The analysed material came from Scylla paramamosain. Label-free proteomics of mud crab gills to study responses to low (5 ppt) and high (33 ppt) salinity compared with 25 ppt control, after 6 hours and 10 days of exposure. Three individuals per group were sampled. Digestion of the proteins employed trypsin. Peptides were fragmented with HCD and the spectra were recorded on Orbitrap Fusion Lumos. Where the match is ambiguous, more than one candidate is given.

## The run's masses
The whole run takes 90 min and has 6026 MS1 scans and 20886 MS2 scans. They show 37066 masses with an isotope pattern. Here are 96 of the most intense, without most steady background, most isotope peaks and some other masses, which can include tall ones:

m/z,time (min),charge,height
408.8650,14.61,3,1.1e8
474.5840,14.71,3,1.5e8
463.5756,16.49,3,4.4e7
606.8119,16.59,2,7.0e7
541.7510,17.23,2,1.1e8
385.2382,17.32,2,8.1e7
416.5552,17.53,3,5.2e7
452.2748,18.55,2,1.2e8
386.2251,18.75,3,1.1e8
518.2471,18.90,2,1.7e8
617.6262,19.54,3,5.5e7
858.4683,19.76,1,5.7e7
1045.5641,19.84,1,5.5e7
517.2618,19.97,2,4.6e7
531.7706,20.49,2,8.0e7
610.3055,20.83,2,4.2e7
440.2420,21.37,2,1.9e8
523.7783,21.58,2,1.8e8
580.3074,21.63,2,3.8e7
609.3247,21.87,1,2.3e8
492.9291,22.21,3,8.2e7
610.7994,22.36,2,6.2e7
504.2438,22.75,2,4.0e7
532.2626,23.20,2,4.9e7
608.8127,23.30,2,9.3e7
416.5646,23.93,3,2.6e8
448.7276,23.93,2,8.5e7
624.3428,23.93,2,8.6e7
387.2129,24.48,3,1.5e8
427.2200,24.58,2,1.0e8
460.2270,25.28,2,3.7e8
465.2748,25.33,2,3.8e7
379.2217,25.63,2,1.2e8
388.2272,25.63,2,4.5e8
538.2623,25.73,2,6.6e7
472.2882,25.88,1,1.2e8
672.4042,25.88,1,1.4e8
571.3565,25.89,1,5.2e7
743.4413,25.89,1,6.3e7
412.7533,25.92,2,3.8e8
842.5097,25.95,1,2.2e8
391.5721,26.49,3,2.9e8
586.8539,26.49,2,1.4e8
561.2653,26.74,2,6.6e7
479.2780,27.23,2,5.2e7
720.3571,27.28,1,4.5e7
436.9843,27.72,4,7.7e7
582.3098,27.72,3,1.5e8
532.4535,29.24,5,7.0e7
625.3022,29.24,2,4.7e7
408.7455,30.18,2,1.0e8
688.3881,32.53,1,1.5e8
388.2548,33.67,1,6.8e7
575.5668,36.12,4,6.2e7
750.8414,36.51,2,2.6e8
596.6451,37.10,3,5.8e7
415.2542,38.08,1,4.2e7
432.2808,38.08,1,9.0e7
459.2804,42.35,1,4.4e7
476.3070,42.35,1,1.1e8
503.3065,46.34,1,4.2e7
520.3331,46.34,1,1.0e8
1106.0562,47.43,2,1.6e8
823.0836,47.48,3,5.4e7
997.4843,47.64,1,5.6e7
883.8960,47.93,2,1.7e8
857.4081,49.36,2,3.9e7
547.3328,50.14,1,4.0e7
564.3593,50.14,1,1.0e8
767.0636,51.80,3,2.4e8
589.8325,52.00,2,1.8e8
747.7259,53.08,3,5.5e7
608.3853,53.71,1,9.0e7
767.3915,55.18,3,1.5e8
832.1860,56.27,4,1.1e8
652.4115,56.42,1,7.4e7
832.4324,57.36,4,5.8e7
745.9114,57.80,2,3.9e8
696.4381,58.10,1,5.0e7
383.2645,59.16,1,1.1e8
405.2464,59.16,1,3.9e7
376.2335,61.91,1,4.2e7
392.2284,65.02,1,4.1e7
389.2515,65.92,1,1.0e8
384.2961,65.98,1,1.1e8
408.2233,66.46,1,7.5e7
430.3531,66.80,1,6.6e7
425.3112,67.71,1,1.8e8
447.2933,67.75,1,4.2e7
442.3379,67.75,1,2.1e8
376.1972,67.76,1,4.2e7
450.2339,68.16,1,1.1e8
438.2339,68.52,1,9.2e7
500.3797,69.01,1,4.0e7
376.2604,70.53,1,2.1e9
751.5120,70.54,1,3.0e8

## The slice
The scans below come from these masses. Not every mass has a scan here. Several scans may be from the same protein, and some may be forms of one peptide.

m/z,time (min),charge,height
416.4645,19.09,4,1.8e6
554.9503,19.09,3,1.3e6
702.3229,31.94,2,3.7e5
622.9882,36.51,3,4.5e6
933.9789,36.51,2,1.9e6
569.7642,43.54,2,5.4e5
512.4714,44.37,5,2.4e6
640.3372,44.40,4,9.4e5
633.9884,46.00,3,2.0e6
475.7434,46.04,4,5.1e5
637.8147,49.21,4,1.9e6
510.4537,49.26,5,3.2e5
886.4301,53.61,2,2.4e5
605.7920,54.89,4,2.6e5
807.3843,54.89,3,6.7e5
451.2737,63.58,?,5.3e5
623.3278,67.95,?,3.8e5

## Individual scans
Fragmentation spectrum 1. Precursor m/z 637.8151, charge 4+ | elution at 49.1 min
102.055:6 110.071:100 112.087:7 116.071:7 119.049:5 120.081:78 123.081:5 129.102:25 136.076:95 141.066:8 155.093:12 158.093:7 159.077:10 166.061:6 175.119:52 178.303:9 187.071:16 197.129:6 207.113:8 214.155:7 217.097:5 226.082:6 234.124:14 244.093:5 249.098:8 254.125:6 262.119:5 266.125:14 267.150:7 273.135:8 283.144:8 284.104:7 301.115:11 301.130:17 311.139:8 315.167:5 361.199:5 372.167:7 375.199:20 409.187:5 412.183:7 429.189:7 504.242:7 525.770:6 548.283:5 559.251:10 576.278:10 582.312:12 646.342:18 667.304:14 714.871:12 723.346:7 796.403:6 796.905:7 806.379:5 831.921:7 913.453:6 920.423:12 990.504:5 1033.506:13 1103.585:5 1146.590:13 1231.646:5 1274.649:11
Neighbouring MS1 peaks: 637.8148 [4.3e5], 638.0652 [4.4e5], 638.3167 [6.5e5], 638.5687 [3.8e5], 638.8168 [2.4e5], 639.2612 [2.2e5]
Ion assignments: imm. E 102.06 | imm. H 110.07 | imm. R-NH3 112.09 | imm. F 120.08 | imm. Y 136.08 | y1-NH3 158.09 | GE-CO internal 159.08 | y1 175.12 | GE internal 187.07 | EN-H2O internal 226.08 | NF-CO internal 234.12 | EN internal 244.09 | NF internal 262.12 | HQ internal 266.13 | YH-CO internal 273.14 | FY-CO internal 283.14 | GEN internal 301.12 | YH internal 301.13 | FY internal 311.14 | b3 315.17 | AYH internal 372.17 | y3 375.20 | NFF internal 409.19 | b4-NH3 412.18 | YHQ internal 429.19 | y4 504.24 | y8++ 525.77 | a5 548.28 | b5-NH3 559.25 | b5 576.28 | y9++ 582.31 | y10++ 646.34 | y5 667.30 | y11++ 714.87 | b6 723.35 | y12++ 796.40 | y12++ M+1 796.91 | y6-NH3 806.38 | y13++ 831.92 | y14++ 913.45 | y7-NH3 920.42 | y8-NH3 1033.51 | y9-NH3 1146.59 | y10-NH3 1274.65
Best match: KGENFFYAYHQLLNRYEAER (prob. 99%)
Source protein: Cryptocyanin (O3P69_003805, A0AAW0UDB6)

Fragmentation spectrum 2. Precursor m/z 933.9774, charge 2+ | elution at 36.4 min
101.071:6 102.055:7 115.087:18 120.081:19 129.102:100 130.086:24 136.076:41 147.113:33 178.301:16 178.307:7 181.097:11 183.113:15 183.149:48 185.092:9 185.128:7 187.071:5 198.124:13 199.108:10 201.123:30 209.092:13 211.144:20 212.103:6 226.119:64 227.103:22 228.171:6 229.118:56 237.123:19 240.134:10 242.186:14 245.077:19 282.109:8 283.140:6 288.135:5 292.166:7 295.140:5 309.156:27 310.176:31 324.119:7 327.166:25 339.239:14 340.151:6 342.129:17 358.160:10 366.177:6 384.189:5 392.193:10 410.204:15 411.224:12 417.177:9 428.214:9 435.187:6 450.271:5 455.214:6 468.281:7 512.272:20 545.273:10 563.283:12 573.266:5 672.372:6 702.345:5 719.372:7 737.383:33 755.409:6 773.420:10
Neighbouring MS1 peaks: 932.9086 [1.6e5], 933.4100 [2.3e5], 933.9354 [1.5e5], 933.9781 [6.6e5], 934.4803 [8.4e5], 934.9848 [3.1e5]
Ion assignments: imm. Q 101.07 | imm. E 102.06 | imm. F 120.08 | y1-H2O 129.10 | y1-NH3 130.09 | imm. Y 136.08 | y1 147.11 | a2 201.12 | b2 229.12 | y2-H2O 292.17 | TPQ-H2O internal 309.16 | y2 310.18 | DEP-H2O internal 324.12 | TPQ internal 327.17 | PLK internal 339.24 | b3-H2O 340.15 | DEP internal 342.13 | b3 358.16 | y3 411.22 | TPQT internal 428.21 | EGFT internal 435.19 | b4 455.21 | EPLK internal 468.28 | y4 512.27 | PLKEGF internal 672.37 | y6-H2O 719.37 | y6 737.38 | y13++ 755.41
Best match: LDEPLKEGFTPQTTYK (prob. 99%)
Source protein: Cryptocyanin (O3P69_003805, A0AAW0UDB6)

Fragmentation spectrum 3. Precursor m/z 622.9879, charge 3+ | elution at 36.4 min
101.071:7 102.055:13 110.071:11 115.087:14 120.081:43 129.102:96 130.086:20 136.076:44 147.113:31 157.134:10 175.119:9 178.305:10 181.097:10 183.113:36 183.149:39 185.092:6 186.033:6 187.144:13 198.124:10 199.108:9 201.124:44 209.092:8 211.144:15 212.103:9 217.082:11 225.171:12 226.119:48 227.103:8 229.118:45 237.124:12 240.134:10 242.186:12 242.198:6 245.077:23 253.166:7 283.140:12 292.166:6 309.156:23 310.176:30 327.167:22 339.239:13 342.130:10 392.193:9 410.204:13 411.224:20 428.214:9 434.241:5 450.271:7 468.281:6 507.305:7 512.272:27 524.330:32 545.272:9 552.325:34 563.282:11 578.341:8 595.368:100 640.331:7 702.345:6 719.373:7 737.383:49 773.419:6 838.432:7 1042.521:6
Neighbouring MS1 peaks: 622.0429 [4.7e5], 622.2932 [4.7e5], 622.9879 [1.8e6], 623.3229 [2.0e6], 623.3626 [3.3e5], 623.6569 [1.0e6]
The same neutral mass as scan 2, at another charge and at about the same time. The peaks in common include scan 2's b2, y1, y2, y3, y4 and y6.
Ion assignments: imm. Q 101.07 | imm. E 102.06 | imm. F 120.08 | y1-H2O 129.10 | y1-NH3 130.09 | imm. Y 136.08 | y1 147.11 | a2 201.12 | b2 229.12 | y2-H2O 292.17 | TPQ-H2O internal 309.16 | y2 310.18 | TPQ internal 327.17 | PLK internal 339.24 | DEP internal 342.13 | y3 411.22 | TPQT internal 428.21 | EPLK internal 468.28 | y4 512.27 | y5 640.33 | y6-H2O 719.37 | y6 737.38 | y7 838.43 | y9 1042.52
Best match: LDEPLKEGFTPQTTYK (prob. 99%)
Source protein: Cryptocyanin (O3P69_003805, A0AAW0UDB6)

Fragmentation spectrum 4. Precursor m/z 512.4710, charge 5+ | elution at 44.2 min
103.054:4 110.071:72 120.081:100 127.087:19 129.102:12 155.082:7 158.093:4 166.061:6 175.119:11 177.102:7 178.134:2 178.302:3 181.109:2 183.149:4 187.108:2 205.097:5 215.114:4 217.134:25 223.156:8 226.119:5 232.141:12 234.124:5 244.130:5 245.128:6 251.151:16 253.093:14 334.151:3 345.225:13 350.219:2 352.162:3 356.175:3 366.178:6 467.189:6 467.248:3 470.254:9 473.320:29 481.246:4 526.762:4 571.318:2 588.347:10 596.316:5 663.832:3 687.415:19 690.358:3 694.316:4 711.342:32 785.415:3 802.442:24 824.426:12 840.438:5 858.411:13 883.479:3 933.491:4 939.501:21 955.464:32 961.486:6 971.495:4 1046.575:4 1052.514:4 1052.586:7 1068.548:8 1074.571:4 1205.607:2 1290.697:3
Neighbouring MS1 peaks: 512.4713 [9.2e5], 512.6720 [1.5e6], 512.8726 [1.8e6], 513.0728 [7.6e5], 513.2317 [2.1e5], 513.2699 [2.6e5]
Ion assignments: imm. H 110.07 | imm. F 120.08 | GP-CO internal 127.09 | GP internal 155.08 | y1-NH3 158.09 | y1 175.12 | a2 177.10 | b2 205.10 | y2-NH3 215.11 | PF-CO internal 217.13 | IH-CO internal 223.16 | y2 232.14 | DK internal 244.13 | PF internal 245.13 | IH internal 251.15 | HD internal 253.09 | y3 345.23 | HDV internal 352.16 | DIH internal 366.18 | HDVD internal 467.19 | y8++ 470.25 | y4 473.32 | y5-NH3 571.32 | y5 588.35 | PIRND internal 596.32 | y6 687.42 | PIRNDD internal 711.34 | y20+++ 785.42 | y7 802.44 | y8 939.50 | y9 1052.59
Best match: FGPPFPIRNDDIHLHDVDKIGR (prob. 90%)
Source protein: Cryptocyanin (O3P69_003805, A0AAW0UDB6)

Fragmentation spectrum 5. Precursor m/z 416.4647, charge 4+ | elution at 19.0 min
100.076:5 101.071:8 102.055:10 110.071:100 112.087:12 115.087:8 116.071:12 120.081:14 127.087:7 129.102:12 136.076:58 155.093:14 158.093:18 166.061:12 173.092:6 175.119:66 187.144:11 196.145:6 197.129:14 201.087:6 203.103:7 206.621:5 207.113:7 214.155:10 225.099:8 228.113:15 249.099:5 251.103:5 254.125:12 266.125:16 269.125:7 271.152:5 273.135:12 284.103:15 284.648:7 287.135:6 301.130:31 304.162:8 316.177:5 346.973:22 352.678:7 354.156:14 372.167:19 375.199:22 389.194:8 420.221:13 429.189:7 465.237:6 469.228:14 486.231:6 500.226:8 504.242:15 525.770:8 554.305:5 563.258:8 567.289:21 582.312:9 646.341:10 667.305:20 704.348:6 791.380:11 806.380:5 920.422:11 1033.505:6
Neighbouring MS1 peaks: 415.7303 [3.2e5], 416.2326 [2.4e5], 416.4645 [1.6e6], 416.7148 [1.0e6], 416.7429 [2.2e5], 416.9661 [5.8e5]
Against scan 1, the neutral mass is about 885.40 Da lighter. The peaks in common include scan 1's y1, y3, y4, y5, y8++, y9++ and y10++.
Ion assignments: imm. Q 101.07 | imm. E 102.06 | imm. H 110.07 | imm. R-NH3 112.09 | imm. Y 136.08 | y1-NH3 158.09 | EA-CO internal 173.09 | y1 175.12 | EA internal 201.09 | a2 207.11 | HQ internal 266.13 | NR internal 271.15 | YH-CO internal 273.14 | y2-NH3 287.14 | YH internal 301.13 | y2 304.16 | b3-H2O 354.16 | b3 372.17 | y3 375.20 | YHQ internal 429.19 | y7++ 469.23 | y4-H2O 486.23 | b4 500.23 | y4 504.24 | y8++ 525.77 | NRYE internal 563.26 | y9++ 582.31 | y10++ 646.34 | y5 667.31 | y6-NH3 806.38 | y7-NH3 920.42 | y8-NH3 1033.51
Best match: AYHQLLNRYEAER (prob. 99%)
Source protein: Cryptocyanin (O3P69_003805, A0AAW0UDB6)

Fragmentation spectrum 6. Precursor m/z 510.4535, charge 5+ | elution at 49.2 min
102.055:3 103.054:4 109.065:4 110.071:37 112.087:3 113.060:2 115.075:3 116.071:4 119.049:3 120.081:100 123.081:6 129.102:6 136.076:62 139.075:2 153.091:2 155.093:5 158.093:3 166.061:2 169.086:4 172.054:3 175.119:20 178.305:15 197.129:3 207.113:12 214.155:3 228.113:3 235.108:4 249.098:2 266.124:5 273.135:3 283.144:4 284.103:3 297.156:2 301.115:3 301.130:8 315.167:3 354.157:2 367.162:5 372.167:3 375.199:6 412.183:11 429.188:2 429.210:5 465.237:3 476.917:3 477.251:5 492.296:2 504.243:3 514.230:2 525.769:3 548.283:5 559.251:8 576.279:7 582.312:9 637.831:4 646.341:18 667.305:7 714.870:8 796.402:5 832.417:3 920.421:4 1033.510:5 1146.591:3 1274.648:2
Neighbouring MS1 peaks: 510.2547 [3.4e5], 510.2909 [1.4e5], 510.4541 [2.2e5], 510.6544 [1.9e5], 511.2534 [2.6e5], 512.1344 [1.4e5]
The same neutral mass as scan 1, at another charge and at about the same time. Shared peaks include that scan's y3, y4, y5, y8++, y9++, y10++, y11++ and y12++.
Ion assignments: imm. E 102.06 | imm. H 110.07 | imm. R-NH3 112.09 | imm. F 120.08 | imm. Y 136.08 | y1-NH3 158.09 | y1 175.12 | YA-CO internal 207.11 | YA internal 235.11 | HQ internal 266.12 | YH-CO internal 273.14 | b3-H2O 297.16 | GEN internal 301.12 | YH internal 301.13 | b3 315.17 | AYH internal 372.17 | y3 375.20 | b4-NH3 412.18 | YHQ internal 429.19 | b4 429.21 | y11+++ 476.92 | y11+++ M+1 477.25 | HQLL internal 492.30 | y4 504.24 | y8++ 525.77 | a5 548.28 | b5-NH3 559.25 | b5 576.28 | y9++ 582.31 | y10-NH3++ 637.83 | y10++ 646.34 | y5 667.31 | y11++ 714.87 | y12++ 796.40 | y7-NH3 920.42 | y8-NH3 1033.51 | y9-NH3 1146.59 | y10-NH3 1274.65
Best match: KGENFFYAYHQLLNRYEAER (prob. 99%)
Source protein: Cryptocyanin (O3P69_003805, A0AAW0UDB6)

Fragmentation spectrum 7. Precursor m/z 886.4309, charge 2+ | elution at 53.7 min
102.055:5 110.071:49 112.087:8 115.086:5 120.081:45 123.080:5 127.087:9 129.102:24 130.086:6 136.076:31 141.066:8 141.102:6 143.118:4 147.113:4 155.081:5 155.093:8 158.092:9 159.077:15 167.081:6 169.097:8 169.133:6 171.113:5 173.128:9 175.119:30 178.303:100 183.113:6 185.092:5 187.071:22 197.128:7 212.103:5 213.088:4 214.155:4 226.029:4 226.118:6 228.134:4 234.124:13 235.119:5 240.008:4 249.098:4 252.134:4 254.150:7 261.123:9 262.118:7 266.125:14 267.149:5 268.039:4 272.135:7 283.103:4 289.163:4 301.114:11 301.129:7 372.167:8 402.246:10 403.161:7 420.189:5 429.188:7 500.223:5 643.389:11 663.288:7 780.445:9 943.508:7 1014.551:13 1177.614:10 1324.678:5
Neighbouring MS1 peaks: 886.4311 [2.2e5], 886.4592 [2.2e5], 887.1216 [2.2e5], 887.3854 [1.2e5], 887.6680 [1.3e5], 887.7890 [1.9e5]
Ion assignments: imm. E 102.06 | imm. H 110.07 | imm. R-NH3 112.09 | imm. F 120.08 | imm. Y 136.08 | y1-NH3 158.09 | a2 159.08 | y1 175.12 | b2 187.07 | LN internal 228.13 | NF-CO internal 234.12 | NF internal 262.12 | HQ internal 266.13 | y2-NH3 272.14 | b3-H2O 283.10 | y2 289.16 | b3 301.11 | YH internal 301.13 | AYH internal 372.17 | y3 402.25 | YHQ internal 429.19 | AYHQ internal 500.22 | y5 643.39 | y6 780.45 | y7 943.51 | y8 1014.55 | y9 1177.61 | y10 1324.68
Best match: GENFFYAYHQLLNR (prob. 99%)
Source protein: Cryptocyanin (O3P69_003805, A0AAW0UDB6)

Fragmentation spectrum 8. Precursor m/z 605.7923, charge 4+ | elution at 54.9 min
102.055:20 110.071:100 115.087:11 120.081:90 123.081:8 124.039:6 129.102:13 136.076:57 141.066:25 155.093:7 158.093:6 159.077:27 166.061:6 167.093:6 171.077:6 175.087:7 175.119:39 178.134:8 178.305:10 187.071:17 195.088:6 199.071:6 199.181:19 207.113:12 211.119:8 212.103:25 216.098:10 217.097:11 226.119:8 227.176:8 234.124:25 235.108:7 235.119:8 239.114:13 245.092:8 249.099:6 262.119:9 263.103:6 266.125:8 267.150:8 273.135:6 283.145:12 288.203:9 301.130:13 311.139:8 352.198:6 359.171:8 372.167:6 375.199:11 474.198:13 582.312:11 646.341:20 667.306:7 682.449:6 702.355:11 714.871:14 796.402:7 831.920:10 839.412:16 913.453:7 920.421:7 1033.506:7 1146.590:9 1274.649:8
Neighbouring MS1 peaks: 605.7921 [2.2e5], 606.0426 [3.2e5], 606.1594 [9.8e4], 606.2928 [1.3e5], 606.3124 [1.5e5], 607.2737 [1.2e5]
Compared with scan 6, the neutral mass is about 128.09 Da lighter. The peaks in common include scan 6's y1, y3, y5, y9++, y10++, y11++ and y12++. Moved by the same mass: that scan's b3 to 187.07 (b2 here).
Ion assignments: imm. E 102.06 | imm. H 110.07 | imm. F 120.08 | imm. Y 136.08 | y1-NH3 158.09 | a2 159.08 | y1 175.12 | b2 187.07 | LL-CO internal 199.18 | YA-CO internal 207.11 | LL internal 227.18 | NF-CO internal 234.12 | YA internal 235.11 | NF internal 262.12 | HQ internal 266.13 | YH-CO internal 273.14 | FY-CO internal 283.15 | YH internal 301.13 | FY internal 311.14 | AYH internal 372.17 | y3 375.20 | y9++ 582.31 | y10++ 646.34 | y5 667.31 | y11++ 714.87 | y12++ 796.40 | y13++ 831.92 | y14++ 913.45 | y7-NH3 920.42 | y8-NH3 1033.51 | y9-NH3 1146.59 | y10-NH3 1274.65
Best match: GENFFYAYHQLLNRYEAER (prob. 99%)
Source protein: Cryptocyanin (O3P69_003805, A0AAW0UDB6)

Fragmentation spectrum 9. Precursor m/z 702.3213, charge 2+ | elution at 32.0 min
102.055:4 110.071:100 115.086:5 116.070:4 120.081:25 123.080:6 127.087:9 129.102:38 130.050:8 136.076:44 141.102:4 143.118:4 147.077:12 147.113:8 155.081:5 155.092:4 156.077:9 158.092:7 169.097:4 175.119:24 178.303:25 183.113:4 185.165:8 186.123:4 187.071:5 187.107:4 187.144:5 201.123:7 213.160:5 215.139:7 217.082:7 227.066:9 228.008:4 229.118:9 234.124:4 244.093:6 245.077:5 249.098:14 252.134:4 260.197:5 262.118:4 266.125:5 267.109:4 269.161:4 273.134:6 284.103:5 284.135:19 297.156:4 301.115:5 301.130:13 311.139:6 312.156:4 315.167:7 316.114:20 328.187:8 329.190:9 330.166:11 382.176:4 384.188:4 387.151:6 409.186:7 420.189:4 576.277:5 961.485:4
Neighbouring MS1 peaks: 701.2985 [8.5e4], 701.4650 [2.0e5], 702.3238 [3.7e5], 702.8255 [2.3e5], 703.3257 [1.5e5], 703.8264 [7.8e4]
Ion assignments: imm. E 102.06 | imm. H 110.07 | imm. F 120.08 | y1-NH3 130.05 | imm. Y 136.08 | y1 147.08 | b2-NH3 169.10 | b2 186.12 | y2-H2O 266.13 | y2-NH3 267.11 | y2 284.14 | b3-H2O 297.16 | GEN internal 301.12 | b3 315.17 | FYA internal 382.18 | NFF internal 409.19 | b5 576.28
Best match: KGENFFYAYHQ (prob. 60%)
Source protein: Cryptocyanin (O3P69_003805, A0AAW0UDB6), if the peptide is right

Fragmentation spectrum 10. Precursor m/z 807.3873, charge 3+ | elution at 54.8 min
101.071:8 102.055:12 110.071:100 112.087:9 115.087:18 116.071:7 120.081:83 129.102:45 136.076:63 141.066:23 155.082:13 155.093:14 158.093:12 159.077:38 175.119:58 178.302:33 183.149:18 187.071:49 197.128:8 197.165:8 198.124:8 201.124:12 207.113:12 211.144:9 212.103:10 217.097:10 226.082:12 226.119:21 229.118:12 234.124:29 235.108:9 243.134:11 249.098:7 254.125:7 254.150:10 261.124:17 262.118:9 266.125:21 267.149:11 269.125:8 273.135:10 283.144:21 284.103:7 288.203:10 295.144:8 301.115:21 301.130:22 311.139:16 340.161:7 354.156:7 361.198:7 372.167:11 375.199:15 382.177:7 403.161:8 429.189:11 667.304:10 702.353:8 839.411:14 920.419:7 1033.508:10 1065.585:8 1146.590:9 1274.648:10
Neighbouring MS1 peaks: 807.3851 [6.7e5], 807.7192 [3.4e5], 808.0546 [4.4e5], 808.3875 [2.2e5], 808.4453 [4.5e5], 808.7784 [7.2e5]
Same neutral mass as scan 8, in a different charge state and at about the same time. Shared peaks include scan 8's b2, y1, y3 and y5.
Ion assignments: imm. Q 101.07 | imm. E 102.06 | imm. H 110.07 | imm. R-NH3 112.09 | imm. F 120.08 | imm. Y 136.08 | y1-NH3 158.09 | a2 159.08 | y1 175.12 | b2 187.07 | YA-CO internal 207.11 | NF-CO internal 234.12 | YA internal 235.11 | NF internal 262.12 | HQ internal 266.13 | FF-CO internal 267.15 | YH-CO internal 273.14 | FY-CO internal 283.14 | FF internal 295.14 | b3 301.12 | YH internal 301.13 | FY internal 311.14 | AYH internal 372.17 | y3 375.20 | FYA internal 382.18 | YHQ internal 429.19 | y5 667.30 | y7-NH3 920.42 | y8-NH3 1033.51 | y9-NH3 1146.59 | y10-NH3 1274.65
Best match: GENFFYAYHQLLNRYEAER (prob. 90%)
Source protein: Cryptocyanin (O3P69_003805, A0AAW0UDB6)

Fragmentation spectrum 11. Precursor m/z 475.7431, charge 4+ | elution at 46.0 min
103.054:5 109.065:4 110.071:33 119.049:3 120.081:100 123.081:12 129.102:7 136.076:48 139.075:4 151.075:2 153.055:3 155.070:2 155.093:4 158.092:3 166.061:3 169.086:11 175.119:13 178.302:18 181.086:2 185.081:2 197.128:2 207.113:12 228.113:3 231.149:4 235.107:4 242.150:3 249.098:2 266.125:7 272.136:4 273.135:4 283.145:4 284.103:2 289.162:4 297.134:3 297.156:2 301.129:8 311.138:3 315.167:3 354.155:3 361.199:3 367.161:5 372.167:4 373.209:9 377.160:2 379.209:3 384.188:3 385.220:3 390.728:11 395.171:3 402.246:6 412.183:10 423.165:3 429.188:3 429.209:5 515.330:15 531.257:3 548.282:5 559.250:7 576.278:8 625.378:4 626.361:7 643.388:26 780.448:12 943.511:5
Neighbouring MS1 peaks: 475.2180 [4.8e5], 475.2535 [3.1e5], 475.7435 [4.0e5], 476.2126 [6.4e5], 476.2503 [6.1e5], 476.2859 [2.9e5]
Compared with scan 7, this peptide measures about 128.10 Da heavier. The peaks in common include scan 7's y1, y2, y3, y5, y6 and y7. Moved by the same mass: scan 7's b2 to 315.17 (b3 here), b3 to 429.21 (b4 here).
Ion assignments: imm. H 110.07 | imm. F 120.08 | imm. Y 136.08 | y1-NH3 158.09 | y1 175.12 | YA-CO internal 207.11 | YA internal 235.11 | QL internal 242.15 | HQ internal 266.13 | y2-NH3 272.14 | YH-CO internal 273.14 | FY-CO internal 283.15 | y2 289.16 | b3-H2O 297.16 | YH internal 301.13 | FY internal 311.14 | b3 315.17 | AYH internal 372.17 | HQL internal 379.21 | y3-NH3 385.22 | y6++ 390.73 | y3 402.25 | b4-NH3 412.18 | YHQ internal 429.19 | b4 429.21 | y4 515.33 | a5 548.28 | b5-NH3 559.25 | b5 576.28 | y5-NH3 626.36 | y5 643.39 | y6 780.45 | y7 943.51
Best match: KGENFFYAYHQLLNR (prob. 99%)
Source protein: Cryptocyanin (O3P69_003805, A0AAW0UDB6)

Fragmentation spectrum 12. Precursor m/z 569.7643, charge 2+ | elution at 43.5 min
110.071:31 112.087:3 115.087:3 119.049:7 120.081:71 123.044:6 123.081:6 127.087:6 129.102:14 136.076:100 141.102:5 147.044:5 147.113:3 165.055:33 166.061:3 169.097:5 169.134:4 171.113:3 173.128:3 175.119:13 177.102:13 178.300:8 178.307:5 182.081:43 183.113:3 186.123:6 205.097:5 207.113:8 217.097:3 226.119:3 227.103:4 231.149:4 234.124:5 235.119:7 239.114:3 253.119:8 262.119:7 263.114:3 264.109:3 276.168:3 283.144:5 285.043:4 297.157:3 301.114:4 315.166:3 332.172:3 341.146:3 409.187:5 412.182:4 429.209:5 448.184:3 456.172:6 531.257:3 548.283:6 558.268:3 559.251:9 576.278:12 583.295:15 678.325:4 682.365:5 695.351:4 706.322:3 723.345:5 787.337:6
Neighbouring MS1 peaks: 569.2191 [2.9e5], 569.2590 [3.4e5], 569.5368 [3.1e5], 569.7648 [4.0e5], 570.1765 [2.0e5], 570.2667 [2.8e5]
Against scan 11, the neutral mass is about 761.43 Da lighter. The peaks in common include that scan's b3, b4 and b5. Shifted by that mass: that scan's y7 to 182.08 (y1 here).
Ion assignments: imm. F 120.08 | imm. Y 136.08 | b2-NH3 169.10 | y1 182.08 | b2 186.12 | NF-CO internal 234.12 | y2 253.12 | NF internal 262.12 | b3-H2O 297.16 | GEN internal 301.11 | b3 315.17 | NFF internal 409.19 | b4-NH3 412.18 | b4 429.21 | GENF internal 448.18 | a5 548.28 | b5-H2O 558.27 | b5-NH3 559.25 | b5 576.28 | a6 695.35 | b6-NH3 706.32 | b6 723.35
Best match: KGENFFYAY (prob. 99%)
Source protein: Cryptocyanin (O3P69_003805, A0AAW0UDB6)

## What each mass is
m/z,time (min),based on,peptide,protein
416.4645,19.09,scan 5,AYHQLLNRYEAER,Cryptocyanin (A0AAW0UDB6)
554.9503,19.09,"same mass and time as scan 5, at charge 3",AYHQLLNRYEAER,Cryptocyanin (A0AAW0UDB6)
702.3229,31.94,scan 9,KGENFFYAYHQ (uncertain),"Cryptocyanin (A0AAW0UDB6), if the peptide is right"
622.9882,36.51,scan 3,LDEPLKEGFTPQTTYK,Cryptocyanin (A0AAW0UDB6)
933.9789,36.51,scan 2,LDEPLKEGFTPQTTYK,Cryptocyanin (A0AAW0UDB6)
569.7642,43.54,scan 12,KGENFFYAY,Cryptocyanin (A0AAW0UDB6)
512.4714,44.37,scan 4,FGPPFPIRNDDIHLHDVDKIGR,Cryptocyanin (A0AAW0UDB6)
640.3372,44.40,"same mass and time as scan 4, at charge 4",FGPPFPIRNDDIHLHDVDKIGR,Cryptocyanin (A0AAW0UDB6)
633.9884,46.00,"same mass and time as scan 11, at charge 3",KGENFFYAYHQLLNR,Cryptocyanin (A0AAW0UDB6)
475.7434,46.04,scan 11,KGENFFYAYHQLLNR,Cryptocyanin (A0AAW0UDB6)
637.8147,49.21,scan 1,KGENFFYAYHQLLNRYEAER,Cryptocyanin (A0AAW0UDB6)
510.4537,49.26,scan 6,KGENFFYAYHQLLNRYEAER,Cryptocyanin (A0AAW0UDB6)
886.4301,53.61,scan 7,GENFFYAYHQLLNR,Cryptocyanin (A0AAW0UDB6)
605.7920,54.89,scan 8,GENFFYAYHQLLNRYEAER,Cryptocyanin (A0AAW0UDB6)
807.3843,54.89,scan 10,GENFFYAYHQLLNRYEAER,Cryptocyanin (A0AAW0UDB6)
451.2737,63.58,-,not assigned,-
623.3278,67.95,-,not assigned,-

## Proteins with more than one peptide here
- Scans 1, 2, 3, 4, 5, 6, 7, 8, 10, 11 and 12: 8 peptides of Cryptocyanin (O3P69_003805, A0AAW0UDB6). These scans cover residues 241-260 and 273-310 of its 678 residues. Scan 9 may belong here too.